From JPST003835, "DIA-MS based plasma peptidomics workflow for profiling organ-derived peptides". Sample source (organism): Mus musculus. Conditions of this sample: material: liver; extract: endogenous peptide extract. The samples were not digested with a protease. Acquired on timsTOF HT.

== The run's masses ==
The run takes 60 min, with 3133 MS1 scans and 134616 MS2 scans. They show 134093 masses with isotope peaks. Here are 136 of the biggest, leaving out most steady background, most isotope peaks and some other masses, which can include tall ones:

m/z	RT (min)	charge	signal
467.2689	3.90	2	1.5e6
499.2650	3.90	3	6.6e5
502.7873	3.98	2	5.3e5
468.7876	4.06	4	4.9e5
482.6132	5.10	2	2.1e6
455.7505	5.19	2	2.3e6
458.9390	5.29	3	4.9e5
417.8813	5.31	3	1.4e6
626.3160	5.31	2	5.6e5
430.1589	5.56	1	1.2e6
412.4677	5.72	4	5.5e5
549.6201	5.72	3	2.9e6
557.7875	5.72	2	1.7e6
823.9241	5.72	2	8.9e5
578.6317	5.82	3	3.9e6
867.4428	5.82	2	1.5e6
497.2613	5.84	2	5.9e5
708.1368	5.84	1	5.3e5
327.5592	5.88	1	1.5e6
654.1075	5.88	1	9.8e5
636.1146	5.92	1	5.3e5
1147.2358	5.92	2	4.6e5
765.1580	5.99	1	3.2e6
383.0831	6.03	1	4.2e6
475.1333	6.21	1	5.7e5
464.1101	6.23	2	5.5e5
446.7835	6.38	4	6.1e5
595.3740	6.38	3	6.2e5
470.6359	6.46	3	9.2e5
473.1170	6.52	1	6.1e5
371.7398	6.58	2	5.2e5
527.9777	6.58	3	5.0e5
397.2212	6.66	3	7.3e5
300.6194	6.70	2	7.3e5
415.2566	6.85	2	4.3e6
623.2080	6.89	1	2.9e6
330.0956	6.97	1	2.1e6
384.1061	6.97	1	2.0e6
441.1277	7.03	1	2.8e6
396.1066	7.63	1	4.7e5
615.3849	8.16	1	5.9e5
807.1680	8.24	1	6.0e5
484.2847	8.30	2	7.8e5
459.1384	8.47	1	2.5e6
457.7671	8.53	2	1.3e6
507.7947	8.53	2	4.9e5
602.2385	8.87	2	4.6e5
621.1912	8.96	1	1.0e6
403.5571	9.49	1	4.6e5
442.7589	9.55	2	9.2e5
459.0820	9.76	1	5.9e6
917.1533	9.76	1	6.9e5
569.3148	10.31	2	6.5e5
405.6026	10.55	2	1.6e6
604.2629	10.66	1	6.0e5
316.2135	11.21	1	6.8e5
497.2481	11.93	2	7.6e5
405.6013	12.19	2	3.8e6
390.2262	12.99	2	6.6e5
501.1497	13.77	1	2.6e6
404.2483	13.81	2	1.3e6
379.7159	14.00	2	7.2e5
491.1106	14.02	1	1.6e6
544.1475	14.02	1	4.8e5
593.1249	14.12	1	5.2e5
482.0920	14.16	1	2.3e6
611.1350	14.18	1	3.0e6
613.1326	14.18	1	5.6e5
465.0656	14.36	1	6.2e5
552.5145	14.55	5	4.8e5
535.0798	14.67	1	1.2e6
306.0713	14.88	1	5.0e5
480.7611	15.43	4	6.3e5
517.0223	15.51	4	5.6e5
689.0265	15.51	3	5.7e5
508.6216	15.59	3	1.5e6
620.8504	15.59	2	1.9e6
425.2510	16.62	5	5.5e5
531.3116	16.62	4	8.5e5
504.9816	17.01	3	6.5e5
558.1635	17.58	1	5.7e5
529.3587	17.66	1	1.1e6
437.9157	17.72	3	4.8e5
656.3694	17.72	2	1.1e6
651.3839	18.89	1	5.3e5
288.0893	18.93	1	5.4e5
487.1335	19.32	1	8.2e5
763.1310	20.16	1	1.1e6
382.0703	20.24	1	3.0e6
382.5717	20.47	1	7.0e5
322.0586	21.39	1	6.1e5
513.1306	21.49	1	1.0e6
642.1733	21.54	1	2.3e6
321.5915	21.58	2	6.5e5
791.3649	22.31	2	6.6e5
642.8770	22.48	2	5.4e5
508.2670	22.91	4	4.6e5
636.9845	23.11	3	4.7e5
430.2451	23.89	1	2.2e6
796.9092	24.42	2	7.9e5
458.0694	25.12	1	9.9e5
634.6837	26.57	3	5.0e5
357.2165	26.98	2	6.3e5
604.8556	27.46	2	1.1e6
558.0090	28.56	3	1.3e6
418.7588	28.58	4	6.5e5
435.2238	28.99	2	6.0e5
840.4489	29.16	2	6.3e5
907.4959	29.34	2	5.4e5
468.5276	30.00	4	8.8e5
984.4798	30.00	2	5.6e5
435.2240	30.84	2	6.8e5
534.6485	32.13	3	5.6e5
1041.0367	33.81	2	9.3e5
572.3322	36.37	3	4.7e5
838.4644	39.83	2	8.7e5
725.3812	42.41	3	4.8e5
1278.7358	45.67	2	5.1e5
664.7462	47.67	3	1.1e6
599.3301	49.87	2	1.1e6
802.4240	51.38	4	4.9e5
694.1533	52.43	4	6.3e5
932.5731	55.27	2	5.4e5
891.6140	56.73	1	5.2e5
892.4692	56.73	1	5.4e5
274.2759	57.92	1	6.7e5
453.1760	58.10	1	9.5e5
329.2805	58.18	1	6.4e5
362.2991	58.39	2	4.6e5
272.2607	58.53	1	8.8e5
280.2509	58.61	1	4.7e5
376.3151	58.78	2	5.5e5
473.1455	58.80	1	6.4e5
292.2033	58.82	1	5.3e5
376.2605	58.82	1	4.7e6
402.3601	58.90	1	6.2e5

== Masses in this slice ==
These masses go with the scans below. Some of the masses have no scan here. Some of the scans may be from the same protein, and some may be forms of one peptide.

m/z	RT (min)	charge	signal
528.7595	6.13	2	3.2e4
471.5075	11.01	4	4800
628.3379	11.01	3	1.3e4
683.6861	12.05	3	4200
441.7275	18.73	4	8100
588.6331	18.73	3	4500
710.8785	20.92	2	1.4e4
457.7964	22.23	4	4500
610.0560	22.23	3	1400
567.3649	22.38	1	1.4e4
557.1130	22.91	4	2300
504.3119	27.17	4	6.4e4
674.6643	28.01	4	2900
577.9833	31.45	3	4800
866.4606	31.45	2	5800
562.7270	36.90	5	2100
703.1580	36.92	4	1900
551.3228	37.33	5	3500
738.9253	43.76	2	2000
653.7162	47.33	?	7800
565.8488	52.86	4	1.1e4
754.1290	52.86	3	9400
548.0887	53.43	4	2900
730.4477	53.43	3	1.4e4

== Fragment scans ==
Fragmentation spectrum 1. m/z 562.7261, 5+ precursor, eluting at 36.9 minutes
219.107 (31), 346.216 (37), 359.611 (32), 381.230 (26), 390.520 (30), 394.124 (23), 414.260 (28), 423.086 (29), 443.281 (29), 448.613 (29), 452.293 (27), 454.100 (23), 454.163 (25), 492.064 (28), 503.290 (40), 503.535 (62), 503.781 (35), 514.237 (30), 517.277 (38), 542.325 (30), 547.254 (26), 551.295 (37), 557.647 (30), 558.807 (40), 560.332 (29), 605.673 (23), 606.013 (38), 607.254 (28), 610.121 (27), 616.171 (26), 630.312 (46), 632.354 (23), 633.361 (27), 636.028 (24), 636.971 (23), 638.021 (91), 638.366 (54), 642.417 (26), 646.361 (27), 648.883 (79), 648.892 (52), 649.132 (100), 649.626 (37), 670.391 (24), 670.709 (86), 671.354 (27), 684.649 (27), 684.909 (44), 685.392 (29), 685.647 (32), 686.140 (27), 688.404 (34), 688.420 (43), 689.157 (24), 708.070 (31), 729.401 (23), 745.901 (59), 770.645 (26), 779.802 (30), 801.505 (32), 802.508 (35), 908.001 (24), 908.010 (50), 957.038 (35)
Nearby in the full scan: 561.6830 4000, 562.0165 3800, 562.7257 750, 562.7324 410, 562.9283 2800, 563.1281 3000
Explained peaks: {"y6^2+": 346.216, "y15^3+": 605.673, "y15^3+ M+1": 606.013, "y16^3+": 638.021, "b6-18": 670.391, "b6": 688.420, "y18^3+": 708.070, "y12^2+": 745.901, "b7": 801.505, "y15^2+": 908.001}
First choice: AFVRLTLPPPKVVDRWNEKRALFG (strong, 90%)
From: Large ribosomal subunit protein mL51 (Mrpl51, Q9CPY1)

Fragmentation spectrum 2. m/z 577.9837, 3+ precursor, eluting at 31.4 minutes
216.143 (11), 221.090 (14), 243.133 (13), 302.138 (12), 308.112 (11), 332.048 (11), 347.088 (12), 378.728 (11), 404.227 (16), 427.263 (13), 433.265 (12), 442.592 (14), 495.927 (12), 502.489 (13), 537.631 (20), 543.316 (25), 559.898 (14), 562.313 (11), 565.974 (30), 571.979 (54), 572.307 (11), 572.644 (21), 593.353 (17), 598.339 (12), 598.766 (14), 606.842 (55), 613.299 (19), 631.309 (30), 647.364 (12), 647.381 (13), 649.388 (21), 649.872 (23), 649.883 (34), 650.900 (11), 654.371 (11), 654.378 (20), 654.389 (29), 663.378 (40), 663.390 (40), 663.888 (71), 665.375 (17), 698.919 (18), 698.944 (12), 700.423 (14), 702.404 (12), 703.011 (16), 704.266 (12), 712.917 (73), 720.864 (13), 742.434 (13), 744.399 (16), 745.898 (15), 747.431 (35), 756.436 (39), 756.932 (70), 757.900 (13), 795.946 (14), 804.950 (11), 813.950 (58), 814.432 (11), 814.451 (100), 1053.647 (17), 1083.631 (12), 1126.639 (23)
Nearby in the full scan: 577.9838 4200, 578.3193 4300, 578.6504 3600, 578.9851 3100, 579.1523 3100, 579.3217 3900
Explained peaks: {"b2": 243.133, "y3": 308.112, "p-18^3+": 571.979, "p-17^3+": 572.307, "p-17^3+ M+1": 572.644, "b10-17^2+": 598.339, "b10^2+": 606.842, "b5-18": 613.299, "b5": 631.309, "b11-18^2+": 654.378, "b11^2+": 663.390, "b12^2+": 712.917, "b6": 744.399, "b13-18^2+": 747.431, "b13^2+": 756.436, "b13^2+ M+1": 756.932, "b14-18^2+": 804.950, "b14^2+": 813.950, "b14^2+ M+1": 814.451, "y10-18": 1083.631}
First choice: EIMKELIARQIVSDS (very strong, 99%)
From: Long-chain specific acyl-CoA dehydrogenase, mitochondrial (Acadl, P51174)

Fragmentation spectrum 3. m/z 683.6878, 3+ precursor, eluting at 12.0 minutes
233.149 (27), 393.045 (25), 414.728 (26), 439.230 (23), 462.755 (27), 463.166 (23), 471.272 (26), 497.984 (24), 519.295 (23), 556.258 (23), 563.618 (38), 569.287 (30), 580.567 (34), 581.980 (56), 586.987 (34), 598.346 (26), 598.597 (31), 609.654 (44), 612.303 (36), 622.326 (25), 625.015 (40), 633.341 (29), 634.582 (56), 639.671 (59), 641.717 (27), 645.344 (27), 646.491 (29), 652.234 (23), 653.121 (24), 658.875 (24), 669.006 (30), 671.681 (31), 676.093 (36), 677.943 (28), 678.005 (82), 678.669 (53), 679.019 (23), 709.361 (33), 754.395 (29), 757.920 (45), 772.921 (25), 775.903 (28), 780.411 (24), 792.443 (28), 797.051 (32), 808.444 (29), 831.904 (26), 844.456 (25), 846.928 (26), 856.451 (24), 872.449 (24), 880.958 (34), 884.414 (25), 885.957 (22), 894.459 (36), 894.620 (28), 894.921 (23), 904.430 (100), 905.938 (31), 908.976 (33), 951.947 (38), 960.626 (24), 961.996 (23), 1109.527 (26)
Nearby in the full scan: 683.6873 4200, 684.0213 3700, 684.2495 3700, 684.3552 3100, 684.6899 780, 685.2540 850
Explained peaks: {"b8^2+": 519.295, "p-17^3+": 678.005, "b12^2+": 772.921, "b13^2+": 808.444, "b15-17^2+": 885.957, "b15^2+": 894.459, "y16^2+": 904.430, "y11": 1109.527}
First choice: KLYHRELPESYKAATGAD (strong, 90%)
From: Nucleoside diphosphate-linked moiety X motif 6 (Nudt6, Q8CH40)

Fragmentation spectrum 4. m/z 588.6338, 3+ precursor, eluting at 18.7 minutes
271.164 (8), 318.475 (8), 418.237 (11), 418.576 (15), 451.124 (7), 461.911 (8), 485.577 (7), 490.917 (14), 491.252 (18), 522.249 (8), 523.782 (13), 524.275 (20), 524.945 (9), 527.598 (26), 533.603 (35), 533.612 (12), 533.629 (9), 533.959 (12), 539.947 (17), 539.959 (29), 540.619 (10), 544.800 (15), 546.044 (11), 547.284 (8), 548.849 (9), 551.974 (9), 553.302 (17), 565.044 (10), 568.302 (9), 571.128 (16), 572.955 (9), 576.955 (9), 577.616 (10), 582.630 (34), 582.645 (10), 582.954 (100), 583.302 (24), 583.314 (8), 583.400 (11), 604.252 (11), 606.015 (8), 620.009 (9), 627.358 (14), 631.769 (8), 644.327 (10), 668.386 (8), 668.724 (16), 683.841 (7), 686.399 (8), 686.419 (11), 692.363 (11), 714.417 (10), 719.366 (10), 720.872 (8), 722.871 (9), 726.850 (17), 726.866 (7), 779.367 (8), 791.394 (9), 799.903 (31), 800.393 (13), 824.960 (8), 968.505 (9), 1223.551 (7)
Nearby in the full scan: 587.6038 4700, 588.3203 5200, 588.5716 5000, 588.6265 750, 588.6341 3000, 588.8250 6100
Explained peaks: {"b4^2+": 271.164, "b9^2+": 553.302, "p-18^3+": 582.630, "p-17^3+": 582.954, "b11-17^2+": 683.841, "b11^2+": 692.363, "b12-18^2+": 726.866, "b13-17^2+": 791.394, "b13^2+": 799.903, "y10": 1223.551}
First choice: RRLDSSRPHFMSQF (strong, 90%)
From: Methionine aminopeptidase 1 (Metap1, Q8BP48)

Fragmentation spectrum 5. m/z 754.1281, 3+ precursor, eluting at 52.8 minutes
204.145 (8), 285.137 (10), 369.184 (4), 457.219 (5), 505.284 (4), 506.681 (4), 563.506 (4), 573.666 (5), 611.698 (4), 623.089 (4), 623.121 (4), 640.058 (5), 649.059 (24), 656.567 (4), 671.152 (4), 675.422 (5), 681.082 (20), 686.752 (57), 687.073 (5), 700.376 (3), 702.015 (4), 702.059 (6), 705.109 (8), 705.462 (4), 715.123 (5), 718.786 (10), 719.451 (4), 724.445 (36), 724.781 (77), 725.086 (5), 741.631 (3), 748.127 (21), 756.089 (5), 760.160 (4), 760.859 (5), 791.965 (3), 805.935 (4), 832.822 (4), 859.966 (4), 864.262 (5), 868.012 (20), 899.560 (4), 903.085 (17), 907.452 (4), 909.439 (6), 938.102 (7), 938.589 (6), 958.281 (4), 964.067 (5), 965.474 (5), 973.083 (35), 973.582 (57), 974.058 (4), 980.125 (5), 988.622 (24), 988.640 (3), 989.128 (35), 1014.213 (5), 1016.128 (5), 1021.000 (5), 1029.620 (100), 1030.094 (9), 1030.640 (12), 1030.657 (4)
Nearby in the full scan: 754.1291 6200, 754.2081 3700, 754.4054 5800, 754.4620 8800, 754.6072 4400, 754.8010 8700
Explained peaks: {"b2": 285.137, "b4": 457.219, "b9^2+": 505.284, "y19^3+": 705.109, "p-18^3+": 748.127, "b15^2+": 868.012, "y17^2+": 938.102, "b17-18^2+": 964.067, "b17^2+": 973.083, "b17^2+ M+1": 973.582, "y18-17^2+": 980.125, "y18^2+": 988.622, "y18^2+ M+1": 989.128, "b18^2+": 1029.620}
First choice: FHTAPVRSLFLLRPVPILLA (strong, 90%)
From: Phosphatidylserine decarboxylase proenzyme, mitochondrial (Pisd, Q8BSF4)

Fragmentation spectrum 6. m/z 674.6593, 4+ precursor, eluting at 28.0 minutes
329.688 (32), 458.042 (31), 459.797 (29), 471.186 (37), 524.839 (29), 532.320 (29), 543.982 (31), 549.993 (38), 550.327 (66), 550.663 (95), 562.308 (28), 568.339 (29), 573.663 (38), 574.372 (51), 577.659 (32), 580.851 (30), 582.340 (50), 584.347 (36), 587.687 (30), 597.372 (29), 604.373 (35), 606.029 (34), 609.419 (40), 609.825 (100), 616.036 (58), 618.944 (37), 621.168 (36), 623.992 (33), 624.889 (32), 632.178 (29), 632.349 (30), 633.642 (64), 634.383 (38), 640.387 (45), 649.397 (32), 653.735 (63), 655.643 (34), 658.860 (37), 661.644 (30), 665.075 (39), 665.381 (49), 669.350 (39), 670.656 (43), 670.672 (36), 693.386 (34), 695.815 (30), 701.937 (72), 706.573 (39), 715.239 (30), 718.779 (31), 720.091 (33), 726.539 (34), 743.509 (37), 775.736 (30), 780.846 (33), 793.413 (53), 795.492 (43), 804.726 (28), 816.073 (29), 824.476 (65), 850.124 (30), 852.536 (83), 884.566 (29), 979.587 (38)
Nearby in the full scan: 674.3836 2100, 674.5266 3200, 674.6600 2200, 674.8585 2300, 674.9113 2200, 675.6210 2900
Explained peaks: {"b4": 471.186, "y9^2+": 524.839, "b15^3+": 549.993, "b15^3+ M+1": 550.327, "b15^3+ M+2": 550.663, "b16^3+": 582.340, "y5": 640.387, "b7-18": 793.413, "b15^2+": 824.476, "y7": 852.536}
First choice: SGYYKVLGKGKLPKQPVIVKAKFF (weak, 60%)
From: Large ribosomal subunit protein uL15 (Rpl27a, P14115), if the peptide is right

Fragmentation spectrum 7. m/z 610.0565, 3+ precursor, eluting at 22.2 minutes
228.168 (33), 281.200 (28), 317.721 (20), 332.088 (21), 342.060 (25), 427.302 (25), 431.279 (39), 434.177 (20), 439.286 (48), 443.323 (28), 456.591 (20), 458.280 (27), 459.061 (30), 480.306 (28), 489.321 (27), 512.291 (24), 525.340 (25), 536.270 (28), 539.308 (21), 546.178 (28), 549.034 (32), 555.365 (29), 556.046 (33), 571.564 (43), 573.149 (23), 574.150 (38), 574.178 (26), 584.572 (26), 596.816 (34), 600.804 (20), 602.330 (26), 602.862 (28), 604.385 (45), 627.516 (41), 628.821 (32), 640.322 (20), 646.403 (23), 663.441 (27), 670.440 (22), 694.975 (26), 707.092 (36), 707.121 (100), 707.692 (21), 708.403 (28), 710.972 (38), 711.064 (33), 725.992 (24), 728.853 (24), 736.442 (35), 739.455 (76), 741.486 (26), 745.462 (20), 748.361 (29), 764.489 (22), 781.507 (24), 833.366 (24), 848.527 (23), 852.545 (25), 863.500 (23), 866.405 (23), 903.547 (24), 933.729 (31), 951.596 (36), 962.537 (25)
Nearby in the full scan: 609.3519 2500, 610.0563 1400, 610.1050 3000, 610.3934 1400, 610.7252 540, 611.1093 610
Explained peaks: {"b6-18^2+": 317.721, "b4": 427.302, "b8^2+": 439.286, "b9-17^2+": 480.306, "y4": 512.291, "p-17^3+": 604.385, "y6": 739.455, "y7": 852.545, "y8": 951.596}
First choice: KGKLPKQPVIVKAKFF (strong, 90%)
From: Large ribosomal subunit protein uL15 (Rpl27a, P14115)

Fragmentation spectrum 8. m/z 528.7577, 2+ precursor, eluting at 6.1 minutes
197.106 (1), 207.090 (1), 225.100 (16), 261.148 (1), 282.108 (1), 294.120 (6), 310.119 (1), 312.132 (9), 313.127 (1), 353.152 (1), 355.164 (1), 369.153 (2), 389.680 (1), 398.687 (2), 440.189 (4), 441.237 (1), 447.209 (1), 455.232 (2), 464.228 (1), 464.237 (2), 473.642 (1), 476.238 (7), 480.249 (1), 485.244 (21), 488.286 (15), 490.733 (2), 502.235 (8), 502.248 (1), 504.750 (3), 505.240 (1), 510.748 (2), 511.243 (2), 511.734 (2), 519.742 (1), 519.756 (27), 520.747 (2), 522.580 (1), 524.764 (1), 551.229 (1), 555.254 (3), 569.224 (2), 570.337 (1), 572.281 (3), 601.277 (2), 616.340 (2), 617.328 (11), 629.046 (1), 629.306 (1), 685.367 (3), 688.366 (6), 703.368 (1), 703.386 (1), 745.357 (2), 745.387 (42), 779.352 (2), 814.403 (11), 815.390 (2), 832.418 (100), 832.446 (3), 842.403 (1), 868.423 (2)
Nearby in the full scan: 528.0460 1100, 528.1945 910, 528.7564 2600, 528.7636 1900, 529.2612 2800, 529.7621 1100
Explained peaks: {"a2": 197.106, "b2-18": 207.090, "b2": 225.100, "y2": 261.148, "b3-18": 294.120, "b3": 312.132, "b4": 369.153, "b8-18^2+": 389.680, "b8^2+": 398.687, "b5": 440.189, "b9^2+": 455.232, "y9-18^2+": 476.238, "y9^2+": 485.244, "y4": 488.286, "p-18^2+": 519.756, "b6-18": 551.229, "y5": 617.328, "y6": 688.366, "y7": 745.387, "b8-17": 779.352, "y8-18": 814.403, "y8-17": 815.390, "y8": 832.418}
First choice: SHSGAEARLE (very strong, 99%)
From: Long-chain specific acyl-CoA dehydrogenase, mitochondrial (Acadl, P51174)

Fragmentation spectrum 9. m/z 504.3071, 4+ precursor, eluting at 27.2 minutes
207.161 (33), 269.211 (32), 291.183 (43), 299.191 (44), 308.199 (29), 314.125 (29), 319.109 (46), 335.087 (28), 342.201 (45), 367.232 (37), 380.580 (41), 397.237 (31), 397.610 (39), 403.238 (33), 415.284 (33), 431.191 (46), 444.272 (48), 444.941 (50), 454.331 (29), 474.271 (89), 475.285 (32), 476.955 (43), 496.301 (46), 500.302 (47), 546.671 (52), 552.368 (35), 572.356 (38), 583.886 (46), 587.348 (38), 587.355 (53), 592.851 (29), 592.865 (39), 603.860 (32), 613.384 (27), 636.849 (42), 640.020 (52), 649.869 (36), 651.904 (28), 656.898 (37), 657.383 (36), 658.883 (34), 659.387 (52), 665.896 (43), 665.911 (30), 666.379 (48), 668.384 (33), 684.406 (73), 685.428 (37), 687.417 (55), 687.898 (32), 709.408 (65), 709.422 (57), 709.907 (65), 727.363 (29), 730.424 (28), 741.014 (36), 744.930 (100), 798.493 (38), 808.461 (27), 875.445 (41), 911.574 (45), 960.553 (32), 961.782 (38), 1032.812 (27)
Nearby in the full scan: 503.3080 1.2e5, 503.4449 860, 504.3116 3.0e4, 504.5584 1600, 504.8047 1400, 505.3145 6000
Explained peaks: {"b5^2+": 299.191, "b11^3+": 444.272, "y4": 474.271, "y5": 587.348, "b11-18^2+": 656.898, "b11-17^2+": 657.383, "y11^2+": 658.883, "y11^2+ M+1": 659.387, "b11^2+": 665.896, "y6": 684.406, "y12^2+": 709.408, "y12^2+ M+1": 709.907, "y13^2+": 744.930, "y8": 960.553}
First choice: RIQKATLSRLYPLALRD (strong, 90%)
From: Peroxisome assembly protein 26 (Pex26, Q8BGI5)

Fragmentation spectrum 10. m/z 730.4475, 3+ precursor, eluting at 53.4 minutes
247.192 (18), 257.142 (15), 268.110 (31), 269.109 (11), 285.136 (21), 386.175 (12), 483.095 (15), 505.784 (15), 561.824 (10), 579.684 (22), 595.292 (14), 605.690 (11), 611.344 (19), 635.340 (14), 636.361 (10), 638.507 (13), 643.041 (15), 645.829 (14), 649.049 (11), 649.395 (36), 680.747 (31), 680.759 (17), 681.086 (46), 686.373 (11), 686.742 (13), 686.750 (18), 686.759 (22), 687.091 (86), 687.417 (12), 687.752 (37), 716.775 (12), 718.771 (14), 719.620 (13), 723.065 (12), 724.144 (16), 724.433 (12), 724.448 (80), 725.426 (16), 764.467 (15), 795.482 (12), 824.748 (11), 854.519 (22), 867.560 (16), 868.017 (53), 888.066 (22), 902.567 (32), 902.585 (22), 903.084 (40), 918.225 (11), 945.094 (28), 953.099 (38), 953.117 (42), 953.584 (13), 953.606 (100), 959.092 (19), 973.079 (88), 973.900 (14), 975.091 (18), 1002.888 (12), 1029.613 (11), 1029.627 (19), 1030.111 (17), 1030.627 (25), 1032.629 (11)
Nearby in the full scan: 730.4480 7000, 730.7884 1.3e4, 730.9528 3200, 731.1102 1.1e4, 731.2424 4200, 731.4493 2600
Relative to scan 5, this peptide measures about 71.04 Da lighter. The peaks in common include that scan's b2, b15^2+, b17^2+ and b18^2+. Moved by the same mass, divided by the ion's charge: scan 5's b4 to 386.175 (b3 here), y17^2+ to 902.585 (y16^2+ here), y18^2+ to 953.099 (y17^2+ here).
Explained peaks: {"a2": 257.142, "b2": 285.136, "b3": 386.175, "b6-18": 635.340, "p-18^3+": 724.448, "b15^2+": 868.017, "y16^2+": 902.585, "y16^2+ M+1": 903.084, "y17^2+": 953.099, "b17^2+": 973.079, "b18^2+": 1029.627}
First choice: FHTAPVRSLFLLRPVPILL (strong, 90%)
From: Phosphatidylserine decarboxylase proenzyme, mitochondrial (Pisd, Q8BSF4)

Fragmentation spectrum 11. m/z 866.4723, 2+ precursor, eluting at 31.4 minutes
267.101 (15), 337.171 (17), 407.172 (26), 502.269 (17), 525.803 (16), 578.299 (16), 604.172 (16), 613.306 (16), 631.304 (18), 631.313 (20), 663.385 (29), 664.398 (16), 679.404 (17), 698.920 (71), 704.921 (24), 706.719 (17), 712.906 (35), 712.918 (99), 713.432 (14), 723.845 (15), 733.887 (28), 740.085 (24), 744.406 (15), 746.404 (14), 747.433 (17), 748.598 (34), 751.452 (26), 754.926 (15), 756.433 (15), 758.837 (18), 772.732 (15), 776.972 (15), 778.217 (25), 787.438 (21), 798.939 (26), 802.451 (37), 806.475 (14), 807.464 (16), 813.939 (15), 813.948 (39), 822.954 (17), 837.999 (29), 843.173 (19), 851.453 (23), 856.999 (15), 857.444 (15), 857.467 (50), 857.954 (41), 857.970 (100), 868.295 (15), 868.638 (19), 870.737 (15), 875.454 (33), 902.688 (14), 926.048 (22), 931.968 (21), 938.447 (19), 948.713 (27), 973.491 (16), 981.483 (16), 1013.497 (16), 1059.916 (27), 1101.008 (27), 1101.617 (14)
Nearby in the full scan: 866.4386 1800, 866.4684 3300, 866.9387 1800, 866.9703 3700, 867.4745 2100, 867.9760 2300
Same neutral mass as scan 2, at another charge and at about the same time. Shared peaks include that scan's b5, b6, b11^2+, b12^2+, b13^2+ and b14^2+.
Explained peaks: {"y4": 407.172, "b4": 502.269, "b5-18": 613.306, "y6-17": 631.304, "b5": 631.313, "b11^2+": 663.385, "b12^2+": 712.918, "b6": 744.406, "b13-18^2+": 747.433, "b13^2+": 756.433, "b14^2+": 813.948, "y8-18": 857.444, "b7": 857.467, "p-17^2+": 857.954, "y8": 875.454, "y10": 1101.617}
First choice: EIMKELIARQIVSDS (very strong, 99%)
From: Long-chain specific acyl-CoA dehydrogenase, mitochondrial (Acadl, P51174)

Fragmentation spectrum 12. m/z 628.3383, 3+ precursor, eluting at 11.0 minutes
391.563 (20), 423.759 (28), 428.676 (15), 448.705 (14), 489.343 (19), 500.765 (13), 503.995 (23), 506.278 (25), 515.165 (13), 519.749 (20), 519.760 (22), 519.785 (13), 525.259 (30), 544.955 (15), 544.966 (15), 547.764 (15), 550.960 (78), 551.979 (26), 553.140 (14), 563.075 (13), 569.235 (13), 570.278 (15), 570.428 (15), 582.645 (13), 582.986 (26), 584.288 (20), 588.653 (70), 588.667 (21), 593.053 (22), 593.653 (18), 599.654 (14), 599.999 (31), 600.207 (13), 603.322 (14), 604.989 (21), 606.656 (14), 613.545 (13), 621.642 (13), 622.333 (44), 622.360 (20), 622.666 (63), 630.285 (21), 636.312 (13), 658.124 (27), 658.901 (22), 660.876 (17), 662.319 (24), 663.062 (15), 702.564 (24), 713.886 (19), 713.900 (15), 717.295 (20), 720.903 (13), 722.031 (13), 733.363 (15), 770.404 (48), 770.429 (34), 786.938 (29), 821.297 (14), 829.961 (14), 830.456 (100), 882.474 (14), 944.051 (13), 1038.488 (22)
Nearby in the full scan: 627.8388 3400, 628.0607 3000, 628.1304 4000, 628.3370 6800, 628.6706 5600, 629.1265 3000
Explained peaks: {"y4": 489.343, "b10^2+": 519.749, "b6": 569.235, "b11^2+": 570.278, "p-18^3+": 622.333, "y11^2+": 622.360, "p-17^3+": 622.666, "b13^2+": 662.319, "y13-17^2+": 713.900, "y16^2+": 829.961, "b17^2+": 882.474, "b10": 1038.488}
First choice: SHSGAEARLETPSAKKLT (strong, 90%)
From: Long-chain specific acyl-CoA dehydrogenase, mitochondrial (Acadl, P51174)

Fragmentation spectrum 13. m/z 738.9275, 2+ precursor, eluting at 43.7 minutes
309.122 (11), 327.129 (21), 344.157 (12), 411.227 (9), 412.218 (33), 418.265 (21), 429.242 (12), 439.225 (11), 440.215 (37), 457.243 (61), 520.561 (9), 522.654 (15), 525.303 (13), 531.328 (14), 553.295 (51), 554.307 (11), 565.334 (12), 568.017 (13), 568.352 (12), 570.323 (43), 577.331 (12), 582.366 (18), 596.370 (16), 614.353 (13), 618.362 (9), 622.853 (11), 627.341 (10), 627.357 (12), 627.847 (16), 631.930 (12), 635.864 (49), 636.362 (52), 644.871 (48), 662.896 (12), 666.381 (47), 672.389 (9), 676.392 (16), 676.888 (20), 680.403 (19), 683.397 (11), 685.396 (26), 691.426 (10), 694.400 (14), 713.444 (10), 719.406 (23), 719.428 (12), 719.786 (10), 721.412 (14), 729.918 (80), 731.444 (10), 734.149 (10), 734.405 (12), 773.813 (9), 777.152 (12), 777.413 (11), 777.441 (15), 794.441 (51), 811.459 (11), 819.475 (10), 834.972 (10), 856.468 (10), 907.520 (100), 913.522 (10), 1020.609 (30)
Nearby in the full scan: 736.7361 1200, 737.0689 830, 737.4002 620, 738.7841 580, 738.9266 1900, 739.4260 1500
Explained peaks: {"b3-17": 327.129, "b3": 344.157, "y4": 418.265, "a4": 429.242, "b4-18": 439.225, "b4-17": 440.215, "b4": 457.243, "b5-17": 553.295, "y5": 565.334, "b5": 570.323, "b11-18^2+": 635.864, "b11-18^2+ M+1": 636.362, "b11^2+": 644.871, "y6": 666.381, "b12-18^2+": 685.396, "b12^2+": 694.400, "p-18^2+": 729.918, "y7-17": 777.413, "y7": 794.441, "b7": 811.459, "y8": 907.520, "y9": 1020.609}
First choice: QTNLILQTFKTVA (very strong, 99%)
From: Programmed cell death protein 10 (Pdcd10, Q8VE70)

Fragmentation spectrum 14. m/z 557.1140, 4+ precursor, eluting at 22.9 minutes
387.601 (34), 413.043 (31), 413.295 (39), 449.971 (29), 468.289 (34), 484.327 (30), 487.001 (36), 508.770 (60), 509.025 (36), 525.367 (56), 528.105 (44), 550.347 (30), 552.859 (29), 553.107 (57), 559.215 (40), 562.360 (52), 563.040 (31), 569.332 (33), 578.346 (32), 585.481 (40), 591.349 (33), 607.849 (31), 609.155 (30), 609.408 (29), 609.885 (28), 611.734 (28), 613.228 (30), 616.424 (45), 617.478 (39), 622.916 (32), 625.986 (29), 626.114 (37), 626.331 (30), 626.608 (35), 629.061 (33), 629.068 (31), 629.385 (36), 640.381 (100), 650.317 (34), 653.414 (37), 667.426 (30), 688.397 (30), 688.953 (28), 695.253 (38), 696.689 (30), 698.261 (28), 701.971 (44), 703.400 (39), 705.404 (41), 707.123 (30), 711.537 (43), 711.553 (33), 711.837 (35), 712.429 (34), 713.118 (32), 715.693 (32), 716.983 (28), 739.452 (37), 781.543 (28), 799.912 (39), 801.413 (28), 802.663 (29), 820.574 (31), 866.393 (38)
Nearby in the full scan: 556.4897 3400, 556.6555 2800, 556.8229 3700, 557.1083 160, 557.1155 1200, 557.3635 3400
Explained peaks: {"b10^2+": 525.367, "p-17^4+": 552.859, "p-17^4+ M+1": 553.107, "y17^3+": 629.061, "y5": 640.381, "y6": 739.452}
First choice: KVLGKGKLPKQPVIVKAKFF (weak, 60%)
From: Large ribosomal subunit protein uL15 (Rpl27a, P14115), if the peptide is right

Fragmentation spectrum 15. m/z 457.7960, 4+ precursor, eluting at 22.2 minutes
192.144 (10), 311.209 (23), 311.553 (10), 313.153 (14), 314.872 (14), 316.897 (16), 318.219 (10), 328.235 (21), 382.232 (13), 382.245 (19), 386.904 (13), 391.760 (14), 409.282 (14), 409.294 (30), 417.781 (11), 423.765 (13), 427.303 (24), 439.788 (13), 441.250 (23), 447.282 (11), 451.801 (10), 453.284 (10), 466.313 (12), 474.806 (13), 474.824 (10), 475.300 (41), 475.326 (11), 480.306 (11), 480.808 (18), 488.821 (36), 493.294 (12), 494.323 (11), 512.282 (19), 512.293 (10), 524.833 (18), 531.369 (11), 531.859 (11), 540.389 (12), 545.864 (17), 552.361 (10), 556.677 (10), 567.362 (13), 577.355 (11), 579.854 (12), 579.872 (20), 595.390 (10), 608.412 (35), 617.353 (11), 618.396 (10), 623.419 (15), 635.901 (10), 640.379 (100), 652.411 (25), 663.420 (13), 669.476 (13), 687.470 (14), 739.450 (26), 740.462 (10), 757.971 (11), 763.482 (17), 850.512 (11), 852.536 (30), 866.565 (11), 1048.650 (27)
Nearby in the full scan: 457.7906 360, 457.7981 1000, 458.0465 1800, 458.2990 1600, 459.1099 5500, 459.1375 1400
Same neutral mass as scan 7, at another charge and at about the same time. Shared peaks include that scan's b4, y4, y6 and y7.
Explained peaks: {"y2": 313.153, "b6-17^2+": 318.219, "KAK internal": 328.235, "b7-17^2+": 382.245, "PVIV internal": 409.282, "b4-18": 409.294, "b4": 427.303, "y3": 441.250, "p-18^4+": 453.284, "KAKF internal": 475.300, "b9-17^2+": 480.306, "b9^2+": 488.821, "y4": 512.282, "y9^2+": 524.833, "y15^3+": 567.362, "PVIVKA internal": 608.412, "y5": 640.379, "PKQPVI internal": 663.420, "y6": 739.450, "y13^2+": 757.971, "b7-17": 763.482, "y7": 852.536, "y9": 1048.650}
First choice: KGKLPKQPVIVKAKFF (very strong, 99%)
From: Large ribosomal subunit protein uL15 (Rpl27a, P14115)

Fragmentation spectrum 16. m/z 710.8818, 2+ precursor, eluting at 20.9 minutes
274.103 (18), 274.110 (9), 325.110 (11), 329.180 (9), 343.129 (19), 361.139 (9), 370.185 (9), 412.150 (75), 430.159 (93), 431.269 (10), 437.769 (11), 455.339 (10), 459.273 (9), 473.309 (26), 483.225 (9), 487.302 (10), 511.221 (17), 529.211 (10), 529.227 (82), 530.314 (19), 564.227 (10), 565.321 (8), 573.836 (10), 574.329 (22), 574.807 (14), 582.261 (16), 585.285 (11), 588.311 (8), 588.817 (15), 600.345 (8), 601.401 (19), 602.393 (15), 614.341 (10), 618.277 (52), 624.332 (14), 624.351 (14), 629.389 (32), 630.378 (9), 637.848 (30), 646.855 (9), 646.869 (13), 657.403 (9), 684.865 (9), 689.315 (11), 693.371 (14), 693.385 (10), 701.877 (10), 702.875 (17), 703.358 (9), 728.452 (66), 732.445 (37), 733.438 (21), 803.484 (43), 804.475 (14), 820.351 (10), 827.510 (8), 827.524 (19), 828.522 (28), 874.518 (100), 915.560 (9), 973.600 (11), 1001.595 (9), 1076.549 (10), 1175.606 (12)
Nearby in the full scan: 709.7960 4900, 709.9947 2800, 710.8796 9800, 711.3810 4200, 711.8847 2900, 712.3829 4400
Explained peaks: {"b3": 274.103, "b4-18": 343.129, "b4": 361.139, "b5-18": 430.159, "y8^2+": 437.769, "KKVV internal": 455.339, "y4": 473.309, "y9^2+": 487.302, "b6-18": 529.227, "y11-18^2+": 565.321, "y11^2+": 574.329, "b12^2+": 588.311, "y5": 601.401, "b7": 618.277, "b13^2+": 637.848, "b8": 689.315, "p-18^2+": 701.877, "y6": 732.445, "y7": 803.484, "b9": 820.351, "y8": 874.518, "y9": 973.600, "b11": 1076.549, "b12": 1175.606}
First choice: [+42.0106]-SGSSSVAAMKKVVQ (very strong, 99%)
From: Guanine nucleotide-binding protein G(I)/G(S)/G(O) subunit gamma-5 (Gng5, Q80SZ7)

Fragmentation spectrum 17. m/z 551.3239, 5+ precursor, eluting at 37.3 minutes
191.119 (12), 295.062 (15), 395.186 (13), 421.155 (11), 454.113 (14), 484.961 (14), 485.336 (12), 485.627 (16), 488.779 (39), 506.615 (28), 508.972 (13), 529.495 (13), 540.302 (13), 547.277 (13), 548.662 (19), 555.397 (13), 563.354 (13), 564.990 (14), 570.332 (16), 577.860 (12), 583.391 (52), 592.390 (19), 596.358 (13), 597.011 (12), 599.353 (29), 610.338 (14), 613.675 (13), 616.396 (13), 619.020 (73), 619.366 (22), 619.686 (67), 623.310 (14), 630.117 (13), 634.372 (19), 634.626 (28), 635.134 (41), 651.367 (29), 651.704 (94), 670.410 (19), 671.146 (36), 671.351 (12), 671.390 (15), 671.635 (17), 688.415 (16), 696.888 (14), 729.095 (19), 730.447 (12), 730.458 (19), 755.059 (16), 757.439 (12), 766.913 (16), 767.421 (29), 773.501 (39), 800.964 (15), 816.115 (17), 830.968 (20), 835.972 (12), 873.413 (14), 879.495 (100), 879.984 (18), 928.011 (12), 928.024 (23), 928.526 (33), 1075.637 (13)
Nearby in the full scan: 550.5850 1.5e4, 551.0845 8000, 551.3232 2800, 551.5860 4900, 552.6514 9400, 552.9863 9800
Relative to scan 1, the neutral mass is about 57.01 Da lighter. The peaks in common include that scan's b6. Moved by the same mass, divided by the ion's charge: that scan's y15^2+ to 879.495 (y14^2+ here), y16^3+ to 619.020 (y15^3+ here).
Explained peaks: {"a2": 191.119, "y9^2+": 610.338, "y15^3+": 619.020, "y16^3+": 651.367, "b6-18": 670.410, "b6-17": 671.390, "b6": 688.415, "y13^2+": 830.968, "y14^2+": 879.495, "y15^2+": 928.024, "y15^2+ M+1": 928.526, "b10-17": 1075.637}
First choice: AFVRLTLPPPKVVDRWNEKRALF (strong, 90%)
From: Large ribosomal subunit protein mL51 (Mrpl51, Q9CPY1)

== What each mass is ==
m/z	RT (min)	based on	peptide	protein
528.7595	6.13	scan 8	SHSGAEARLE	Acadl
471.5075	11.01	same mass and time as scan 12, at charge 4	SHSGAEARLETPSAKKLT	Acadl
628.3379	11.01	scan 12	SHSGAEARLETPSAKKLT	Acadl
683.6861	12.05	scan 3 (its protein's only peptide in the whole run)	KLYHRELPESYKAATGAD	Nudt6 (rests on one peptide)
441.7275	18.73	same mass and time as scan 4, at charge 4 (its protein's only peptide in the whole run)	RRLDSSRPHFMSQF	Metap1 (rests on one peptide)
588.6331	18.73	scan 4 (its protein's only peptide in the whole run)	RRLDSSRPHFMSQF	Metap1 (rests on one peptide)
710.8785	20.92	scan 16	[+42.0106]-SGSSSVAAMKKVVQ	Gng5
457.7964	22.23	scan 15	KGKLPKQPVIVKAKFF	Rpl27a
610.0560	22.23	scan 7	KGKLPKQPVIVKAKFF	Rpl27a
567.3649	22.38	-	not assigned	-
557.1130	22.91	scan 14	KVLGKGKLPKQPVIVKAKFF (uncertain)	Rpl27a, if the peptide is right
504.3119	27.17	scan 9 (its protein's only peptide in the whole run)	RIQKATLSRLYPLALRD	Pex26 (rests on one peptide)
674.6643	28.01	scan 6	SGYYKVLGKGKLPKQPVIVKAKFF (uncertain)	Rpl27a, if the peptide is right
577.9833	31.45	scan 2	EIMKELIARQIVSDS	Acadl
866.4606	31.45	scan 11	EIMKELIARQIVSDS	Acadl
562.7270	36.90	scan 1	AFVRLTLPPPKVVDRWNEKRALFG	Mrpl51
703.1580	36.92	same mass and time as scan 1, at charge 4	AFVRLTLPPPKVVDRWNEKRALFG	Mrpl51
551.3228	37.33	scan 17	AFVRLTLPPPKVVDRWNEKRALF	Mrpl51
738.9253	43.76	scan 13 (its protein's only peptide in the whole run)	QTNLILQTFKTVA	Pdcd10 (rests on one peptide)
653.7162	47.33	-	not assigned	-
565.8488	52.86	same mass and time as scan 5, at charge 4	FHTAPVRSLFLLRPVPILLA	Pisd
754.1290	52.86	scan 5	FHTAPVRSLFLLRPVPILLA	Pisd
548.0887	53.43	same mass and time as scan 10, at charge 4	FHTAPVRSLFLLRPVPILL	Pisd
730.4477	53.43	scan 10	FHTAPVRSLFLLRPVPILL	Pisd

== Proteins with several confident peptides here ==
- Scans 1 and 17: 2 peptides of Large ribosomal subunit protein mL51 (Mrpl51, Q9CPY1). These scans cover residues 32-55 of its 128 residues.
- Scans 2, 8, 11 and 12: 3 peptides of Long-chain specific acyl-CoA dehydrogenase, mitochondrial (Acadl, P51174). These scans cover residues 28-45 and 416-430 of its 430 residues.
- Scans 5 and 10: 2 peptides of Phosphatidylserine decarboxylase proenzyme, mitochondrial (Pisd, Q8BSF4). These scans cover residues 50-69 of its 406 residues.